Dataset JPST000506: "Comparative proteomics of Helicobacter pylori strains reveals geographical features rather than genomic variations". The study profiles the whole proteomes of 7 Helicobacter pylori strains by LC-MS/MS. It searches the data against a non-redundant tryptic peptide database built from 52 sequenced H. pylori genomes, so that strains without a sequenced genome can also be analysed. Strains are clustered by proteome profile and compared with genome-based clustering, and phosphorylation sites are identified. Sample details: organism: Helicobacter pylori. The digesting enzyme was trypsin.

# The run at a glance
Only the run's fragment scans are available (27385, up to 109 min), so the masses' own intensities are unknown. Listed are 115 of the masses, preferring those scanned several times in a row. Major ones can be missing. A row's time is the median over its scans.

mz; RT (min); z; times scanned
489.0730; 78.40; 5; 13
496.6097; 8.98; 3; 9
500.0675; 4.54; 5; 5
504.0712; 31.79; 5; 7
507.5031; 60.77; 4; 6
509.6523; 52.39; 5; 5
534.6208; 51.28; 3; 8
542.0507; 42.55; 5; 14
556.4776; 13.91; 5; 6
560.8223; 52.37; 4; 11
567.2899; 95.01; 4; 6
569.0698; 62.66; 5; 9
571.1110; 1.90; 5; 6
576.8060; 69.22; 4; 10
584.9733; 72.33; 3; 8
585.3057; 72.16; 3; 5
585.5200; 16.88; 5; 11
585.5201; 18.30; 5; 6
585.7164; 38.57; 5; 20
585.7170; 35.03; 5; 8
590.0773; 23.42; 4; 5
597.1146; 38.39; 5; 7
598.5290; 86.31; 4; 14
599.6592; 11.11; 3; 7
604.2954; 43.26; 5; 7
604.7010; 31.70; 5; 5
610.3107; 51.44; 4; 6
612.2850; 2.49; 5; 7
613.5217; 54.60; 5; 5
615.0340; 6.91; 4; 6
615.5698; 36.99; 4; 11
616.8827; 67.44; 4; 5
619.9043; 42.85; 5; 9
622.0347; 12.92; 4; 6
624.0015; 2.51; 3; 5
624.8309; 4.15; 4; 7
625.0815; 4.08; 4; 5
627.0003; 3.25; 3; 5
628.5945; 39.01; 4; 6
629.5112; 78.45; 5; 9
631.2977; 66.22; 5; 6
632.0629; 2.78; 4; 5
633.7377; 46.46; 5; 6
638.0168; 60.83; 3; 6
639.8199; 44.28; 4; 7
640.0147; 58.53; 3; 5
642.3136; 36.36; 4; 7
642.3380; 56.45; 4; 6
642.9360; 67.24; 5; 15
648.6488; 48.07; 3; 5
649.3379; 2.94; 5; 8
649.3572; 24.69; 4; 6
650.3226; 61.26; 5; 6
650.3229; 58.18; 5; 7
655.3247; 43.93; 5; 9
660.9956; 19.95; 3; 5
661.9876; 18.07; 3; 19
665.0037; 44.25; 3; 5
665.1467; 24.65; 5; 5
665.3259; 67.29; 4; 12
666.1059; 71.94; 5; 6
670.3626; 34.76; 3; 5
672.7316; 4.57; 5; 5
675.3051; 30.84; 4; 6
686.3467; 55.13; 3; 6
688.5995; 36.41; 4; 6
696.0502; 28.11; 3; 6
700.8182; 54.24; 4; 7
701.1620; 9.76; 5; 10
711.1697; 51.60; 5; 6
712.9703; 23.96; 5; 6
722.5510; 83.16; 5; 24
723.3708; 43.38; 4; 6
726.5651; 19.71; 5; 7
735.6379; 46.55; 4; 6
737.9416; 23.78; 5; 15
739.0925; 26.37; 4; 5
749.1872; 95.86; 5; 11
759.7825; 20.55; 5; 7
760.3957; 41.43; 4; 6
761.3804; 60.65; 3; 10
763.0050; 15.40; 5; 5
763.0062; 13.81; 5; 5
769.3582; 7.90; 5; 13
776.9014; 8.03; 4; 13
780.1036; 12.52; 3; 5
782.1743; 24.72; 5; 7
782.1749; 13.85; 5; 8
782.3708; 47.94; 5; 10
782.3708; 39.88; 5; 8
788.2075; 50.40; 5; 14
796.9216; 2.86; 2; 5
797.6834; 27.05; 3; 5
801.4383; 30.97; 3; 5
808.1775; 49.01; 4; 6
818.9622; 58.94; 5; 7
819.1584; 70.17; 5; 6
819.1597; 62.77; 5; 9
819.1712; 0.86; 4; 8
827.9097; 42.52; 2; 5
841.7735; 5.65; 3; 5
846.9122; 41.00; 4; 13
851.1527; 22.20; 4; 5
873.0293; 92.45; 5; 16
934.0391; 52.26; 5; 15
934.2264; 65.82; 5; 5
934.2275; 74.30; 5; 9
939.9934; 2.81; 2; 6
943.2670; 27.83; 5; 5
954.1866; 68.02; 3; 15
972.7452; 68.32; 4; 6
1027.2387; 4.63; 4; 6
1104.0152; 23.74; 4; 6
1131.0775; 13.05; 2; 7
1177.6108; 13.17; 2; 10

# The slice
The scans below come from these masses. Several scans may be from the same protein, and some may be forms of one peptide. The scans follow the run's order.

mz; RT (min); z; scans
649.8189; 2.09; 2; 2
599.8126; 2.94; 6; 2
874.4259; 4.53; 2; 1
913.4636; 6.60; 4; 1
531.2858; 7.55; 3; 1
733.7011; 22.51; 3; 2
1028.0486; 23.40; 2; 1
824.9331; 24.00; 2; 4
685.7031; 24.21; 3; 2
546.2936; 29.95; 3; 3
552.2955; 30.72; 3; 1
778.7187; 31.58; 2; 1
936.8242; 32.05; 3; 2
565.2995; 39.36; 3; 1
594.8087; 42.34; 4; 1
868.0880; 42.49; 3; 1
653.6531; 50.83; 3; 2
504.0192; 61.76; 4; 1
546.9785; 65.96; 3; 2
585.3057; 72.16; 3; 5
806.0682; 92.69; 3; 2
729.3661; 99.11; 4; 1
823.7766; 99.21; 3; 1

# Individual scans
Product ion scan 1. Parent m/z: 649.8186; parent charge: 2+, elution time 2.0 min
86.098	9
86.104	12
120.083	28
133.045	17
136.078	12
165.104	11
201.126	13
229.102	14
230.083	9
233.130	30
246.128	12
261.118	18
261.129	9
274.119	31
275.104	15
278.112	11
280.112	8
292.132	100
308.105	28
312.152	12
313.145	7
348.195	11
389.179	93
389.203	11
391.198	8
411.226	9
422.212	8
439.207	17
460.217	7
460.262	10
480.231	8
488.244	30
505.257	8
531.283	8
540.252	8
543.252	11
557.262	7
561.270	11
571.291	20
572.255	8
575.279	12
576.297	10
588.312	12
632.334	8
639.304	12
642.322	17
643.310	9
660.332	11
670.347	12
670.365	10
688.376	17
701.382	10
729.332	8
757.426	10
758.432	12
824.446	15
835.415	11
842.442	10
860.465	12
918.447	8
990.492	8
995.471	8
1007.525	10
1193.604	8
Likeliest peptide: TAPYQVSLFC[+57.0215]L (good)
What each peak is: y2 292.132 | imm(F) 120.083 | b6-H2O 642.322 | y3 439.207 | imm(C(cam)) 133.045 | imm(Y) 136.078 | b8 860.465 | b6 660.332 | internal-SLF 348.195 | b5-H2O 543.252 | b5 561.270 | b8-H2O 842.442 | b9 1007.525 | b6-NH3 643.310 | imm(L/I) 86.098 | internal-YQV 391.198 | b9-NH3 990.492

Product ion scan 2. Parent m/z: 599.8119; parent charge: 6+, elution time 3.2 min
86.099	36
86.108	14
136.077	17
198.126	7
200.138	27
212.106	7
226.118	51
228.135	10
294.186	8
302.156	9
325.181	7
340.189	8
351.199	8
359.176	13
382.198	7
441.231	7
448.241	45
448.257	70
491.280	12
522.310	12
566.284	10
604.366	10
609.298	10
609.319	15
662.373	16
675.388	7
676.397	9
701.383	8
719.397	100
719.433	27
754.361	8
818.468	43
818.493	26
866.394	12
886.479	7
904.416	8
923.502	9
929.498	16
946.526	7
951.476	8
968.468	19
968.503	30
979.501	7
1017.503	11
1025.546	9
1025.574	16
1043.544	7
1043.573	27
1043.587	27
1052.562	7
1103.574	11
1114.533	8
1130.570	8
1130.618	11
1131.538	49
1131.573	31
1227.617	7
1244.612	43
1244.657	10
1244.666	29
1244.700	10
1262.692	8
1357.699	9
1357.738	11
Likeliest peptide: VC[+57.0215]HQVELISNNPNASQQSIVIPLETFALSASVK (tentative)
What each peak is: y5 491.280 | y6 604.366 | y12-H2O 1244.700 | y9 923.502 | y12 1262.692 | b8 979.501 | y10 1052.562

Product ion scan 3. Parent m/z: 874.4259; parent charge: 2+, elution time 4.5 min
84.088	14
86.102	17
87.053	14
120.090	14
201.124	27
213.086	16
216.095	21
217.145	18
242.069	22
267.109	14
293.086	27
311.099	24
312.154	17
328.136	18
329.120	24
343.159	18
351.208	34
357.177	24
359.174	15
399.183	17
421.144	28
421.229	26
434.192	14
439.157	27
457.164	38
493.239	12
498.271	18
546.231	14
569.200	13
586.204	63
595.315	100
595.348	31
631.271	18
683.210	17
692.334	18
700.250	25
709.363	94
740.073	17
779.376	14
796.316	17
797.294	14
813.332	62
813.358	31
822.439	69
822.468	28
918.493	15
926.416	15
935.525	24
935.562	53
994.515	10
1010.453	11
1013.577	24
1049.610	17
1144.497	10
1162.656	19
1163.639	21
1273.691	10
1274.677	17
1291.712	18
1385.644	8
Likeliest peptide: GN[-17.0265]SSQENLIINPFGFK (fair); else GNSSQ[-17.0265]ENLIINPFGFK (speculative)
Localization is not certain.
What each peak is (top candidate): y5 595.315 | y6 709.363 | y7 822.439 | b6 586.204 | b8 813.332 | b5 457.164 | y3 351.208 | b5-H2O 439.157 | b7 700.250 | y8 935.525 | b4-H2O 311.099 | internal-ENL 357.177 | internal-SQ 216.095 | y10 1162.656 | y4 498.271 | y6-NH3 692.334 | y11 1291.712 | y11-NH3 1274.677 | b7-NH3 683.210 | b8-NH3 796.316 | y8-NH3 918.493 | b9 926.416 | y11-H2O 1273.691

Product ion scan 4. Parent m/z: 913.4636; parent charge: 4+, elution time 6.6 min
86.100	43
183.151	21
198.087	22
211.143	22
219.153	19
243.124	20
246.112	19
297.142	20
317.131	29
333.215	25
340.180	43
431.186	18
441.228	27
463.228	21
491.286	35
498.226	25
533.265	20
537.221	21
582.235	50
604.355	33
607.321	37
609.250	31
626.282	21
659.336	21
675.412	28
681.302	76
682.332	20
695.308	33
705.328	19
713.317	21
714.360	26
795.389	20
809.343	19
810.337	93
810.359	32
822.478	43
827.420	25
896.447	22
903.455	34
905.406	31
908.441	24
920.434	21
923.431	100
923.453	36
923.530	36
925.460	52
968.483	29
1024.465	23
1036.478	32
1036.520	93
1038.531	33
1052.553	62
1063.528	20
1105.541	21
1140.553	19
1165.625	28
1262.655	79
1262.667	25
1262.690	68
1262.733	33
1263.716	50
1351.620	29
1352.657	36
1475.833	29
Likeliest peptide: [+57.0215]-VC[+57.0215]HQVELISNNPNASQQSIVIPLETFALSASVK (tentative); else VC[+57.0215]H[+57.0215]QVELISNNPNASQQSIVIPLETFALSASVK (speculative)
Localization is not certain.
What each peak is (top candidate): b7 923.431 | b8 1036.520 | b5 681.302 | y12 1262.690 | y10 1052.553 | b4 582.235 | y8 822.478 | y9 923.530 | y5 491.286 | y6 604.355 | b6 810.359 | b11 1351.620 | b2 317.131 | y7 675.412 | y11 1165.625 | y3 333.215 | internal-PNASQ 498.226 | internal-PLETFA 659.336 | internal-PNASQQ 626.282 | b9-H2O 1105.541 | internal-SQQS 431.186

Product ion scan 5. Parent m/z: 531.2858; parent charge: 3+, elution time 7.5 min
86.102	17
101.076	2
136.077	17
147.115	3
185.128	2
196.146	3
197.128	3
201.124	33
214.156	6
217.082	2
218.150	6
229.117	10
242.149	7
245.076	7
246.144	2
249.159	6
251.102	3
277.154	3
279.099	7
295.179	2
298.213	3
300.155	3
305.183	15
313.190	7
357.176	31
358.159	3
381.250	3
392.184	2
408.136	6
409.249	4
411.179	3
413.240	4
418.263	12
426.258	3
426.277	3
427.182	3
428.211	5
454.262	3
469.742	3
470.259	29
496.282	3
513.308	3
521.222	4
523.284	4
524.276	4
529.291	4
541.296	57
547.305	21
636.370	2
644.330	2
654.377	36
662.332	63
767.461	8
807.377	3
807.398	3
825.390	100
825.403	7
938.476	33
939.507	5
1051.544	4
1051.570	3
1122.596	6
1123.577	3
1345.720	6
Likeliest peptide: DIQIAILYDELSAK (firm)
What each peak is: y6 662.332 | b5 541.296 | b6 654.377 | a2 201.124 | y8 938.476 | b3 357.176 | b4 470.259 | y5 547.305 | imm(Y) 136.077 | y3 305.183 | y4 418.263 | b2 229.117 | b7 767.461 | internal-YD 279.099 | internal-IQ 242.149 | y7 825.403 | internal-DE 245.076 | y12-H2O 1345.720 | y2 218.150 | internal-IQ-CO 214.156 | internal-YDE 408.136 | y10 1122.596 | internal-LY-CO 249.159 | b5-H2O 523.284 | y5-H2O 529.291 | b5-NH3 524.276 | internal-LYDE 521.222 | internal-DEL 358.159 | internal-IAI 298.213 | y9 1051.570 | internal-LY 277.154 | y1 147.115 | y7-H2O 807.377 | y8++ 469.742 | internal-YD-CO 251.102 | b6-H2O 636.370 | internal-DE-CO 217.082 | internal-IA 185.128 | y6-H2O 644.330

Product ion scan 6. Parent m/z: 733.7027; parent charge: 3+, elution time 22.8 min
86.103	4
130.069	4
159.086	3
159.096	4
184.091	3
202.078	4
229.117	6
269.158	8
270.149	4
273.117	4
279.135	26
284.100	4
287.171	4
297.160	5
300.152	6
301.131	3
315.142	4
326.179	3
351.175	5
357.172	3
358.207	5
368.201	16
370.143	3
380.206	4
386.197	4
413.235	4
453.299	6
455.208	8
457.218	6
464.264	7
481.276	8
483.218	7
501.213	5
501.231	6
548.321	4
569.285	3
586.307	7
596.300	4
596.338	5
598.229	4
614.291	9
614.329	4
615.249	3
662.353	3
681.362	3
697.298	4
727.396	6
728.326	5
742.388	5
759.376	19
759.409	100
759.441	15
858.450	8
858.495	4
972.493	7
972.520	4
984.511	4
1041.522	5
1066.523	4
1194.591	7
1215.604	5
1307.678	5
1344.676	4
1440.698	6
Likeliest peptide: LSNDEIKDLLNNAEIPTSGR (tentative); else AMGDFSKVEQALADLKNFSK (speculative)
Another sequence also explains some of the peaks.
What each peak is (top candidate): y7 759.409 | y11++ 586.307 | b3-H2O 297.160 | a3 287.171 | y7++ 380.206 | b18++ 984.511

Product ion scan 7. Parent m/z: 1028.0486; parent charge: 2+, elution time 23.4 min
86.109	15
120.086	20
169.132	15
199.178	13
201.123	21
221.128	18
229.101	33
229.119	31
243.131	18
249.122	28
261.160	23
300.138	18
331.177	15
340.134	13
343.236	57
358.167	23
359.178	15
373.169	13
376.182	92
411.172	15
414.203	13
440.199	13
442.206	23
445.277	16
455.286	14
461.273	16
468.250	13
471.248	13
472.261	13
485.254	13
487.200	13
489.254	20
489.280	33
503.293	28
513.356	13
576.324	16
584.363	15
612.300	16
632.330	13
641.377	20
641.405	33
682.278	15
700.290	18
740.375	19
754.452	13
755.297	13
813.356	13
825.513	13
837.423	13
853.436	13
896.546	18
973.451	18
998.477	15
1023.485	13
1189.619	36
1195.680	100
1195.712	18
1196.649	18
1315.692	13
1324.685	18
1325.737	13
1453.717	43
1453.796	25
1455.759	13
Likeliest peptide: EVFLIEEPMAAAIGAGLPVK (good)
What each peak is: y13 1195.680 | b3 376.182 | y3 343.236 | b14-H2O 1453.717 | y7 641.405 | b4 489.280 | b2 229.119 | y15 1453.796 | a2 201.123 | y10 896.546 | internal-PMA 300.138 | y9 825.513

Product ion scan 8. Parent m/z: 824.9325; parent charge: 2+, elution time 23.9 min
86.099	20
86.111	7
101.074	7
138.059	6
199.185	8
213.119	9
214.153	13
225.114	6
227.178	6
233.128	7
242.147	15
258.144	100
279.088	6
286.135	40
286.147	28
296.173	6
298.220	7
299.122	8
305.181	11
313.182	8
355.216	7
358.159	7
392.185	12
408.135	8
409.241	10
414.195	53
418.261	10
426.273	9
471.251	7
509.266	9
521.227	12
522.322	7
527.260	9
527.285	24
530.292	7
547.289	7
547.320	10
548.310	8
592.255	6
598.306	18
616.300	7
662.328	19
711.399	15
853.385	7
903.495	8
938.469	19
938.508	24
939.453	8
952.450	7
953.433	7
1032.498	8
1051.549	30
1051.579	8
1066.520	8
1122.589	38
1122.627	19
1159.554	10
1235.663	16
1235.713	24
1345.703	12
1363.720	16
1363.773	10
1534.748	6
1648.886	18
Against scan 5, this peptide measures about 57.01 Da heavier. Recurring here: that scan's y3, y4, y6, y8, y9 and y10. Moved by the same mass: that scan's b2 to 286.135, b3 to 414.195, b4 to 527.285, b5 to 598.306, b6 to 711.399.
Likeliest peptide: [+57.0215]-DIQIAILYDELSAK (fair); else D[+57.0215]IQIAILYDELSAK (speculative)
Localization is not certain.
What each peak is (top candidate): a2 258.144 | b3 414.195 | b2 286.135 | y10 1122.589 | b4 527.285 | imm(L/I) 86.099 | y8 938.469 | y6 662.328 | b5 598.306 | y11 1235.663 | b6 711.399 | internal-IQ 242.147 | internal-IQ-CO 214.153 | y12-H2O 1345.703 | y3 305.181 | y4 418.261 | y12 1363.773 | b4-H2O 509.266 | internal-YDE 408.135 | internal-QIA 313.182 | y9 1051.579 | internal-DEL 358.159 | y5-NH3 530.292

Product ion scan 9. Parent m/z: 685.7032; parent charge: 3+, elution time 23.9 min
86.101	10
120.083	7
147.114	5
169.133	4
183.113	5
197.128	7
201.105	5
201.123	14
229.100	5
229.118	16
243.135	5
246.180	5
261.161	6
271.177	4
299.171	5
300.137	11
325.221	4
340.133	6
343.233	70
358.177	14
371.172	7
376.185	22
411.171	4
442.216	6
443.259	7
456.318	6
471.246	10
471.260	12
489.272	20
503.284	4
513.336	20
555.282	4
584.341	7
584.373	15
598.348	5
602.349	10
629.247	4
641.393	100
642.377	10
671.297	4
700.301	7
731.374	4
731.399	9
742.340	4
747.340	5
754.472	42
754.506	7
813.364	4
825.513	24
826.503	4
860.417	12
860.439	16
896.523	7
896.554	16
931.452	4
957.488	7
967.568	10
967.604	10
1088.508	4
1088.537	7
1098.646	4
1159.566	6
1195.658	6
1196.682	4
Same neutral mass as scan 7, in a different charge state and at about the same time. The peaks in common include scan 7's b2, b3, b4, y3, y7, y9 and y10.
Likeliest peptide: EVFLIEEPMAAAIGAGLPVK (firm)
What each peak is: y7 641.393 | y3 343.233 | y8 754.472 | y9 825.513 | b3 376.185 | b4 489.272 | y5 513.336 | b7 860.439 | b2 229.118 | y10 896.554 | y6 584.373 | a2 201.123 | b3-H2O 358.177 | b4-H2O 471.260 | internal-PMA 300.137 | y11 967.604 | b5 602.349 | b6 731.399 | b8 957.488 | b5-H2O 584.341 | internal-PV 197.128 | imm(F) 120.083 | internal-PMAA 371.172 | b9 1088.537 | y4 456.318 | b10 1159.566 | internal-FL 261.161 | internal-PM 229.100 | internal-IE 243.135 | y13++ 598.348 | internal-PM-CO 201.105 | internal-IGAG 299.171 | y1 147.114 | y2 246.180 | y3-H2O 325.221 | internal-PV-CO 169.133 | internal-FLIE 503.284 | y12 1098.646

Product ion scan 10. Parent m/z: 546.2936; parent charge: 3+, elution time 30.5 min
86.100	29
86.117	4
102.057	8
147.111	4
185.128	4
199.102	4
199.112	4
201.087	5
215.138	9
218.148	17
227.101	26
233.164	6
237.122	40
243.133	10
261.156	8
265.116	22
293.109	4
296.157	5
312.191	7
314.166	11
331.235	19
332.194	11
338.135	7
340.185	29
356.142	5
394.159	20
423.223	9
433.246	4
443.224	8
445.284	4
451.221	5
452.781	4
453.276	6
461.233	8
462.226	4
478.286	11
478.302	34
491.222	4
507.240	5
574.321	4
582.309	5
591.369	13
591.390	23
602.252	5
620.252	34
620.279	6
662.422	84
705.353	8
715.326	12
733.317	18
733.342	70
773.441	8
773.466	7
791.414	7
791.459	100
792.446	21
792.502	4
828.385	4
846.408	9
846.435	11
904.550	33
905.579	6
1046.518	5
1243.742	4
Likeliest peptide: TYEPEILEALFIAK (firm)
What each peak is: y7 791.459 | y6 662.422 | b6 733.342 | a2 237.122 | b5 620.252 | y4 478.302 | y8 904.550 | internal-PEI 340.185 | internal-EP 227.101 | y5 591.390 | b2 265.116 | b3 394.159 | y3 331.235 | y2 218.148 | b6-H2O 715.326 | b7 846.435 | internal-EI 243.133 | internal-EI-CO 215.138 | y7-H2O 773.466 | b9 1046.518 | internal-PEILE 582.309 | b5-H2O 602.252 | internal-EA 201.087 | y11 1243.742 | internal-ALFI 445.284 | y1 147.111 | y8++ 452.781 | b4 491.222 | internal-AL 185.128

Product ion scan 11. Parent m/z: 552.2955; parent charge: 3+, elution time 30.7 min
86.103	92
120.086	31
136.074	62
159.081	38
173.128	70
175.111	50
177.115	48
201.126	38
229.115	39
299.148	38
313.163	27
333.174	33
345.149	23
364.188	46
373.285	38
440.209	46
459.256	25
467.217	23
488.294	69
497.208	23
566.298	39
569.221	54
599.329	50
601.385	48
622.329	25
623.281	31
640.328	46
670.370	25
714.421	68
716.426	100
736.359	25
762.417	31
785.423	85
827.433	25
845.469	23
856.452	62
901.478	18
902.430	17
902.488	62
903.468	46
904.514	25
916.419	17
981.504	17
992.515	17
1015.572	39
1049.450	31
Likeliest peptide: SIYYLLGEN[+0.9840]LDLLK (firm)
What each peak is: y6 716.426 | a2 173.128 | imm(Y) 136.074 | y8 902.488 | y5 601.385 | b3 364.188 | b5 640.328 | y9 1015.572 | b2 201.126 | y3 373.285 | b5-H2O 622.329 | y7 845.469

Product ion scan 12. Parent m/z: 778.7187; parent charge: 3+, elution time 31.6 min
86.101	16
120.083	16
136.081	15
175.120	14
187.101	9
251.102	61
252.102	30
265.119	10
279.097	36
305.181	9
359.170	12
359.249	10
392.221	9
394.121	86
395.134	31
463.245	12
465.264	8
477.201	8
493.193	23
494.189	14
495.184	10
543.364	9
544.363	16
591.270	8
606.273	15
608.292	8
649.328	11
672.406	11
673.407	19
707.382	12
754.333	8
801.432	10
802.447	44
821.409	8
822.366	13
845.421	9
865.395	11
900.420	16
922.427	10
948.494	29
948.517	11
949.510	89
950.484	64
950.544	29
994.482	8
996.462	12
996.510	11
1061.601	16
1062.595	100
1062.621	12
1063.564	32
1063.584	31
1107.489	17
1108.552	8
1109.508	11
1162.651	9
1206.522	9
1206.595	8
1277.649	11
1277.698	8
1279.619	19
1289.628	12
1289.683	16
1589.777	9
Likeliest peptide: FFNNITYLIVDGNNMIASTGK as its M+2 isotope (speculative); else FFNNITYIIVDGNNMIASTGK as its M+2 isotope (speculative)
Mass alone cannot separate the I and L versions.
What each peak is (top candidate): y11 1107.489 | imm(F) 120.083 | b7 900.420 | y5 463.245 | y7 707.382 | y3 305.181 | y4 392.221 | y12 1206.595 | y8 821.409

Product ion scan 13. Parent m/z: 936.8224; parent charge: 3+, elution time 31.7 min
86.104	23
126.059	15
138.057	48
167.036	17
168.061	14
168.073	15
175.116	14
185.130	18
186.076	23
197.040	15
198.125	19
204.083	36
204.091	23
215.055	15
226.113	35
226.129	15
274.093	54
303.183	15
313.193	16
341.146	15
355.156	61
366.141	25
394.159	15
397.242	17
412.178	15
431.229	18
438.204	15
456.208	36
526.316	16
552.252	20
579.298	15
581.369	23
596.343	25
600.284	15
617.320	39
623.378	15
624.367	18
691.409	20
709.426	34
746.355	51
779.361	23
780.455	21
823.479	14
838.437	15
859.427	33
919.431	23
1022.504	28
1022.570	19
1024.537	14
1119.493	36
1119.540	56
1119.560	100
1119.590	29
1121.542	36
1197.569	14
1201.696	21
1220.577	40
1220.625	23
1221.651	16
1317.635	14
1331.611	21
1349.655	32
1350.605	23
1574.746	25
Likeliest peptide: LAQSPLVALEIVPQETPYLEWQGAR (firm)
What each peak is: y9 1119.560 | y6 746.355 | y5 617.320 | internal-PQET 456.208 | b7 709.426 | y7 859.427 | y11 1349.655 | y8 1022.504 | y13 1574.746 | y10 1220.625 | y13-NH3++ 779.361 | b8 780.455 | b7-H2O 691.409 | b10 1022.570 | b2 185.130 | y4 431.229 | internal-SPLV 397.242 | b3 313.193 | y3 303.183 | y5-NH3 600.284 | internal-PLVALE 623.378 | y1 175.116

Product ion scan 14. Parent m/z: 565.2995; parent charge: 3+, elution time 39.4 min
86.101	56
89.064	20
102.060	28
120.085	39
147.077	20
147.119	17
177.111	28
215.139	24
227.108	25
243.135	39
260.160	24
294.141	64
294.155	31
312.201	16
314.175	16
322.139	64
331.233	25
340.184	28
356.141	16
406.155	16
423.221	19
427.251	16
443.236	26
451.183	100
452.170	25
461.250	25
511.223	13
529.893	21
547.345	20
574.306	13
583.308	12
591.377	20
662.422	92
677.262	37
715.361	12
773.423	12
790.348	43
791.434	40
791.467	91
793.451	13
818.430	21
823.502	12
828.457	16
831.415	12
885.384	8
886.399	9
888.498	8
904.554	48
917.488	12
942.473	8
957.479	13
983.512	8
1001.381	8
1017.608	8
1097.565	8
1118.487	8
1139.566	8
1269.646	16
Compared with scan 10, the neutral mass is about 57.02 Da heavier. The peaks in common include scan 10's y3, y5, y6, y7 and y8. Moved by the same mass: that scan's b2 to 322.139, b3 to 451.183, b6 to 790.348.
Likeliest peptide: [+57.0215]-TYEPEILEALFIAK (fair)
What each peak is: b3 451.183 | y6 662.422 | y7 791.467 | a2 294.141 | b2 322.139 | y8 904.554 | b6 790.348 | internal-PEI 340.184 | y3 331.233 | y5 591.377 | internal-ILEA 427.251

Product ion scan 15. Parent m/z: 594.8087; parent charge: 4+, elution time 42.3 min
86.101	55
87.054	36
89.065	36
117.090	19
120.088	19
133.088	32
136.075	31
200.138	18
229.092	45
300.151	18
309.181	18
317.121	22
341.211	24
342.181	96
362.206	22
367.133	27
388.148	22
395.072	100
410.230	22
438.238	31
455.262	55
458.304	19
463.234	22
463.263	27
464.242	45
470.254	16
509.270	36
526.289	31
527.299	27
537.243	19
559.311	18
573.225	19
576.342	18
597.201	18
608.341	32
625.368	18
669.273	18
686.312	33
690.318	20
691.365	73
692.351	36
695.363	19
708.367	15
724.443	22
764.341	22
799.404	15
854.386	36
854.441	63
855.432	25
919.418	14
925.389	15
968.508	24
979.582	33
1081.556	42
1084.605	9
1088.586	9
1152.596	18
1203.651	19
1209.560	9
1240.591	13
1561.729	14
Likeliest peptide: [+57.0215]-GNLLAVVLADNSANLYDITSQK (tentative)
What each peak is: b3 342.181 | y6 691.365 | y7 854.441 | b4 455.262 | b2 229.092 | y9 1081.556 | a1 87.054 | b5-NH3 509.270 | b6-NH3 608.341 | imm(Y) 136.075 | b4-NH3 438.238 | b5 526.289 | b7 724.443 | y3 362.206 | internal-ADNS 388.148 | y5-NH3 559.311 | y5 576.342 | b6 625.368 | y10 1152.596

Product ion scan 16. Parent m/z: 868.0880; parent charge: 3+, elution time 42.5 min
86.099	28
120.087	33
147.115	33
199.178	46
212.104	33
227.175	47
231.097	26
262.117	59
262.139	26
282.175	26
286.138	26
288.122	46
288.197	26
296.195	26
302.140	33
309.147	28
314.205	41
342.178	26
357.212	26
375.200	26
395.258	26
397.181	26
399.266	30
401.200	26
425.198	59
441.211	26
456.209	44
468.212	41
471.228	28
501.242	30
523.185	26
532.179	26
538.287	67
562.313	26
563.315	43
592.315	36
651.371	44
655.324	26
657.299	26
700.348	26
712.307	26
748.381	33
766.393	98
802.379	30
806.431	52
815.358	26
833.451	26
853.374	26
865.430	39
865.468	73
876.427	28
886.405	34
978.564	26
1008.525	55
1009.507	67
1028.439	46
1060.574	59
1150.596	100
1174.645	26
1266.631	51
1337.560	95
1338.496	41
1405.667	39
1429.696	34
Likeliest peptide: ILSVVSGQEFNYDGDIVDLLYDK (firm)
What each peak is: y10 1150.596 | y6 766.393 | y7 865.468 | y4 538.287 | b10 1060.574 | y3 425.198 | b2 227.175 | a2 199.178 | y5 651.371 | b3 314.205 | y1 147.115 | y6-H2O 748.381 | imm(L/I) 86.099 | y8 978.564 | y2 262.139 | internal-GDI 286.138 | b3-H2O 296.195 | b4-H2O 395.258

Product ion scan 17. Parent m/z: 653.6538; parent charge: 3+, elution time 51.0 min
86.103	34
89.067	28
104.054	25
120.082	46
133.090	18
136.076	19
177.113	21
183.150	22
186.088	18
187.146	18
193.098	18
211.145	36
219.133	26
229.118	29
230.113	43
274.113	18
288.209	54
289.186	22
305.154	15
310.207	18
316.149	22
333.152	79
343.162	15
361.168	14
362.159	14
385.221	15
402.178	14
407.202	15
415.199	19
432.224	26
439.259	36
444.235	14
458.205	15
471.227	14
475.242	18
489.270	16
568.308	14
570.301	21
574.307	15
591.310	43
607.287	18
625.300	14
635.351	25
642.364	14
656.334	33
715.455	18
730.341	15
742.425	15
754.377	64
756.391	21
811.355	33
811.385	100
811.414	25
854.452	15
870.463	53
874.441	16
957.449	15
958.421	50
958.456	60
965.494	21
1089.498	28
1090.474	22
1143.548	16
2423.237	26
Likeliest peptide: NAFVPLVEMFGYSTDLR (firm)
What each peak is: y7 811.385 | b3 333.152 | y6 754.377 | y8 958.456 | y2 288.209 | b8 870.463 | imm(F) 120.082 | y5 591.310 | internal-PL 211.145 | internal-VE 229.118 | y9 1089.498 | b4 432.224 | imm(M) 104.054 | internal-PL-CO 183.150 | b4-NH3 415.199 | imm(Y) 136.076 | b2 186.088 | y3-H2O 385.221 | y8-NH3++ 471.227 | b6 642.364

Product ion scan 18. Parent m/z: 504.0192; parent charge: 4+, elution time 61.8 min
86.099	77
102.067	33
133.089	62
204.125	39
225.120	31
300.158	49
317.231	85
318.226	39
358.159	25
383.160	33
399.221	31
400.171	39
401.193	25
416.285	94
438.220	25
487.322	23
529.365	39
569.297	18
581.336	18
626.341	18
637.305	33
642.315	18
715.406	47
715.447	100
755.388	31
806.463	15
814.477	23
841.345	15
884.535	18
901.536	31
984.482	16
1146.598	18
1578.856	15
Likeliest peptide: INDGILELDESVGELVLGK (good)
What each peak is: y7 715.447 | y4 416.285 | imm(L/I) 86.099 | y5 529.365 | b4-NH3 383.160 | internal-DGIL 399.221 | b7 755.388 | y9 901.536 | internal-ELD 358.159 | b6 626.341

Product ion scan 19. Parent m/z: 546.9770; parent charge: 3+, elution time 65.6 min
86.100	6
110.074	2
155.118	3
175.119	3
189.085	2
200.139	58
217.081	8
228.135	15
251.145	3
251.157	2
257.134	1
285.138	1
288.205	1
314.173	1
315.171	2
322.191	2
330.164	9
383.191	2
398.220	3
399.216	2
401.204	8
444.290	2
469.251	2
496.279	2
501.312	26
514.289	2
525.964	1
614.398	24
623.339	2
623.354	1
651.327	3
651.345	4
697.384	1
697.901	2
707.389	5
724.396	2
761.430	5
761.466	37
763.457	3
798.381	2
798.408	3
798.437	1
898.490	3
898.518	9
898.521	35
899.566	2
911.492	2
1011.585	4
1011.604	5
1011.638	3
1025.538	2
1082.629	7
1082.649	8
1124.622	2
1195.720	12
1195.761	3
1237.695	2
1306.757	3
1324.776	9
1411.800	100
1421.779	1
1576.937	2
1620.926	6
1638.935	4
Likeliest peptide: [+57.0215]-GLSELALHFLGGVLR (fair)
What each peak is: y13 1411.800 | a2 200.139 | y7 761.466 | y8 898.521 | y5 501.312 | y6 614.398 | b2 228.135 | y11 1195.720 | internal-LSE 330.164 | y12 1324.776 | internal-SE 217.081 | internal-SELA 401.204 | y10 1082.649 | y9 1011.604 | prec 1638.935 | y12-H2O 1306.757 | internal-LHF 398.220 | y1 175.119 | imm(H) 110.074 | internal-SE-CO 189.085 | b9 1025.538 | y4 444.290 | b3 315.171 | y5++ 251.157 | y13-NH3++ 697.901 | internal-ALHF 469.251 | internal-ELA 314.173 | y2 288.205

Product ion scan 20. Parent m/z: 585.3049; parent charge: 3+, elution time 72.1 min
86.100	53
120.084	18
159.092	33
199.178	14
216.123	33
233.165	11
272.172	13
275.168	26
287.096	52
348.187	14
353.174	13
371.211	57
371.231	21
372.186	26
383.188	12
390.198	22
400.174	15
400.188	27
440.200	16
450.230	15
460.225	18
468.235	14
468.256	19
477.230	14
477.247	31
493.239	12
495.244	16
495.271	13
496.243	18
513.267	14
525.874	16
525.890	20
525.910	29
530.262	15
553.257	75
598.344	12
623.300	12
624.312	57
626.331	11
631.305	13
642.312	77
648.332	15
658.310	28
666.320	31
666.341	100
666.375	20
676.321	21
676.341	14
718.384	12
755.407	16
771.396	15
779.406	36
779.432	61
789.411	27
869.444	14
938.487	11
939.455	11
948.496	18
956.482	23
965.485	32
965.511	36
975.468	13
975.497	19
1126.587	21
Likeliest peptide: EQLSAFIWLLYDGAK (firm)
What each peak is: y6 666.341 | y5 553.257 | y7 779.432 | y8 965.511 | imm(W) 159.092 | b6-H2O 658.310 | b7 789.411 | y4-H2O 372.186 | y3 275.168 | y4 390.198 | b6 676.321 | b8 975.497 | y8-NH3 948.496 | y6-H2O 648.332 | b7-H2O 771.396

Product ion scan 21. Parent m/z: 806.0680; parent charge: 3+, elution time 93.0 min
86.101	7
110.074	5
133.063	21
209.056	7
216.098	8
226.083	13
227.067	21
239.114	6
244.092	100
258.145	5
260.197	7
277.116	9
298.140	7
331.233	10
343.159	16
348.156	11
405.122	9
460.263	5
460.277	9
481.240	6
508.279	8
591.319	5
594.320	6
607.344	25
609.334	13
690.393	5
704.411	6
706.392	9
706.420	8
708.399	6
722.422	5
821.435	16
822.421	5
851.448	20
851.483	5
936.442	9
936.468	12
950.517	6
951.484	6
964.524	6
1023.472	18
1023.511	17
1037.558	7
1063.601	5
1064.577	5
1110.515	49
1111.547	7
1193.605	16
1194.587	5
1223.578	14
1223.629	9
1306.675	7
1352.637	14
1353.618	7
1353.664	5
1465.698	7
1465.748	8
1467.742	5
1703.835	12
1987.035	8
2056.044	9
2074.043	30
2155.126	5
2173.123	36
Likeliest peptide: DQVSGLLHTIELSSDDVFEAIK (firm)
What each peak is: b2 244.092 | y10 1110.515 | y20 2173.123 | y19 2074.043 | y5 607.344 | b2-NH3 227.067 | y9 1023.511 | b11 1193.605 | y7 821.435 | b3 343.159 | y12 1352.637 | b2-H2O 226.083 | y15 1703.835 | y8 936.468 | internal-FEA 348.156 | y3 331.233 | y4 460.277 | y11 1223.629 | y19-H2O 2056.044 | internal-SSDD 405.122 | internal-FE 277.116 | y6 706.420 | y13 1465.748 | a2 216.098 | y18 1987.035 | y2 260.197 | y19++ 1037.558 | b12 1306.675 | internal-HTIE 481.240 | b9 951.484 | internal-HT 239.114 | b10 1064.577 | y20-H2O 2155.126 | internal-SGL 258.145 | imm(H) 110.074

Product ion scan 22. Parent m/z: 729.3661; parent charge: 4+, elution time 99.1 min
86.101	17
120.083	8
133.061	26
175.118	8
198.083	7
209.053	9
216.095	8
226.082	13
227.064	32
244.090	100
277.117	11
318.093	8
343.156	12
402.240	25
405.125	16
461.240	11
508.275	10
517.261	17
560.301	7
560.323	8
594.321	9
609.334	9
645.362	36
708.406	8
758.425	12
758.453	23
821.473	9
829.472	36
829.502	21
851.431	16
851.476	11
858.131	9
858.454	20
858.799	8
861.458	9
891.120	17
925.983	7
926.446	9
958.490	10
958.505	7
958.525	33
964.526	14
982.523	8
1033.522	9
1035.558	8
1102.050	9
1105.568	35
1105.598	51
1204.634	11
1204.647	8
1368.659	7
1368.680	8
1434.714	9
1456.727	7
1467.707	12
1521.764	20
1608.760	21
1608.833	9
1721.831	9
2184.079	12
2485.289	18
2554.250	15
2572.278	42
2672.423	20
Relative to scan 21, this peptide measures about 498.25 Da heavier. Recurring here: scan 21's b2 and b3. Moved by the same mass: that scan's y2 to 758.453 (y6 here), y3 to 829.502 (y7 here), y4 to 958.525 (y8 here), y5 to 1105.598 (y9 here), y6 to 1204.647 (y10 here).
Likeliest peptide: DQVSGLLHTIELSSDDVFEAIKDQVR (firm)
What each peak is: b2 244.090 | y9 1105.598 | y23 2572.278 | y5 645.362 | y8 958.525 | b2-NH3 227.064 | y3 402.240 | y6 758.453 | y7 829.502 | y14 1608.760 | y13 1521.764 | y22 2485.289 | y4 517.261 | y24+++ 891.120 | y23-H2O 2554.250 | b2-H2O 226.082 | b3 343.156 | y19-H2O 2184.079 | internal-FE 277.117 | y12 1434.714 | y15 1721.831 | y10-NH3++ 594.321 | y10 1204.647 | a2 216.095 | imm(F) 120.083 | internal-SDD 318.093 | y1 175.118

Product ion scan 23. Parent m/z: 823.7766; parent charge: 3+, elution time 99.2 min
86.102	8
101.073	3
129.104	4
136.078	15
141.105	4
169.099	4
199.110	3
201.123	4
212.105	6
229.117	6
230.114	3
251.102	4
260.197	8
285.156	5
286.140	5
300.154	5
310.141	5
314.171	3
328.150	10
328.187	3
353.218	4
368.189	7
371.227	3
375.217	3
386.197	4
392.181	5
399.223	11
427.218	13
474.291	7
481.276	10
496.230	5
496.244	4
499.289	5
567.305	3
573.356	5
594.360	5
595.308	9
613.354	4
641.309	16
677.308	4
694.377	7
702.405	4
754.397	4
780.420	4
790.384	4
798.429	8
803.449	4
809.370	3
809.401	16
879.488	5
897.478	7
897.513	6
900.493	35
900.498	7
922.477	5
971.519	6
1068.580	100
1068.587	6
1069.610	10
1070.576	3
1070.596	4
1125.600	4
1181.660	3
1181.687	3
Likeliest peptide: GVQTLLDAVIDYLPAPTEVVDIK (firm)
What each peak is: internal-PTEVVD 641.309 | imm(Y) 136.078 | internal-PTEV 427.218 | internal-LDAV 399.223 | internal-PTE 328.150 | b5-H2O 481.276 | internal-PAPTEV 595.308 | b8 798.429 | y2 260.197 | b4-H2O 368.189 | y8 900.498 | y4 474.291 | b9 897.513 | y10 1068.587 | internal-LDA 300.154 | b9-H2O 879.488 | y5 573.356 | b6-H2O 594.360 | internal-IDY 392.181 | internal-DAV 286.140 | b5 499.289 | internal-PTE-H2O 310.141 | b3 285.156 | b8-H2O 780.420 | b4 386.197 | a2 129.104 | y7 803.449 | b11 1125.600 | y6 702.405 | internal-VID 328.187 | y11 1181.687 | internal-VVD 314.171 | y3 375.217

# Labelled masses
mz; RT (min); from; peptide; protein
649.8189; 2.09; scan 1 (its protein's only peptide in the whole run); TAPYQVSLFC[+57.0215]L; DUF2393 domain-containing protein (A0AAW8XDM4) (rests on one peptide)
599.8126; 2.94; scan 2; VC[+57.0215]HQVELISNNPNASQQSIVIPLETFALSASVK (uncertain); pgbB, if the peptide is right
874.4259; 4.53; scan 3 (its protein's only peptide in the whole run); GN[-17.0265]SSQENLIINPFGFK (uncertain); Cag pathogenicity island protein (A0ABD4B454), if the peptide is right (rests on one peptide)
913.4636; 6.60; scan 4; [+57.0215]-VC[+57.0215]HQVELISNNPNASQQSIVIPLETFALSASVK (site uncertain); pgbB
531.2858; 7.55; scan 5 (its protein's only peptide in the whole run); DIQIAILYDELSAK; DUF904 domain-containing protein (A0A3N5C890) (rests on one peptide)
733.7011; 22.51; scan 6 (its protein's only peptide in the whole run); LSNDEIKDLLNNAEIPTSGR (only a guess); DUF3519 domain-containing protein (A0ABD4B439), if the peptide is right (rests on one peptide)
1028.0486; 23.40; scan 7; EVFLIEEPMAAAIGAGLPVK; mreB
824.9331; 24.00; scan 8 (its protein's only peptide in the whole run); [+57.0215]-DIQIAILYDELSAK (uncertain); DUF904 domain-containing protein (A0A3N5C890), if the peptide is right (rests on one peptide)
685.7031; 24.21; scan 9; EVFLIEEPMAAAIGAGLPVK; mreB
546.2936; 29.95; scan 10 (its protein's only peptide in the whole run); TYEPEILEALFIAK; pdxJ (rests on one peptide)
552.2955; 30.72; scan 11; SIYYLLGEN[+0.9840]LDLLK; htpG
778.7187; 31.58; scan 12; FFNNITYLIVDGNNMIASTGK as its M+2 isotope (only a guess); pgbB, if the peptide is right
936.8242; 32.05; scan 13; LAQSPLVALEIVPQETPYLEWQGAR; Periplasmic protein (A0ABD7CCL4)
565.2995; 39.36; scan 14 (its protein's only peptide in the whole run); [+57.0215]-TYEPEILEALFIAK (uncertain); pdxJ, if the peptide is right (rests on one peptide)
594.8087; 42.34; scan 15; [+57.0215]-GNLLAVVLADNSANLYDITSQK (uncertain); pgbB, if the peptide is right
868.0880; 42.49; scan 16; ILSVVSGQEFNYDGDIVDLLYDK; pgbB
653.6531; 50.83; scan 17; NAFVPLVEMFGYSTDLR; fusA
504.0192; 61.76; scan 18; INDGILELDESVGELVLGK; pheT
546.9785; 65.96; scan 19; [+57.0215]-GLSELALHFLGGVLR (uncertain); a variant or close relative of glnA, if the peptide is right
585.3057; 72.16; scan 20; EQLSAFIWLLYDGAK; htpG
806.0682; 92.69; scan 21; DQVSGLLHTIELSSDDVFEAIK; mreB
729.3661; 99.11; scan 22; DQVSGLLHTIELSSDDVFEAIKDQVR; mreB
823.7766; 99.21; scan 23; GVQTLLDAVIDYLPAPTEVVDIK; fusA

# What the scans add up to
- Scans 4 and 16: 2 peptides of Plasminogen-binding protein PgbB (pgbB, O25534). These scans cover residues 129-161 and 264-286 of its 542 residues. Scans 2, 12 and 15 may belong here too.
- Scans 7, 9, 21 and 22: 3 peptides of Cell shape-determining protein MreB (mreB, A0A2A6WC03). These scans cover residues 138-157 and 241-266 of its 347 residues.
- Scans 11 and 20: 2 peptides of Chaperone protein HtpG (htpG, A0AAE7P6Z3). These scans cover residues 430-443 and 582-596 of its 621 residues.
- Scans 17 and 23: 2 peptides of Elongation factor G (fusA, P56002). These scans cover residues 267-289 and 643-659 of its 692 residues.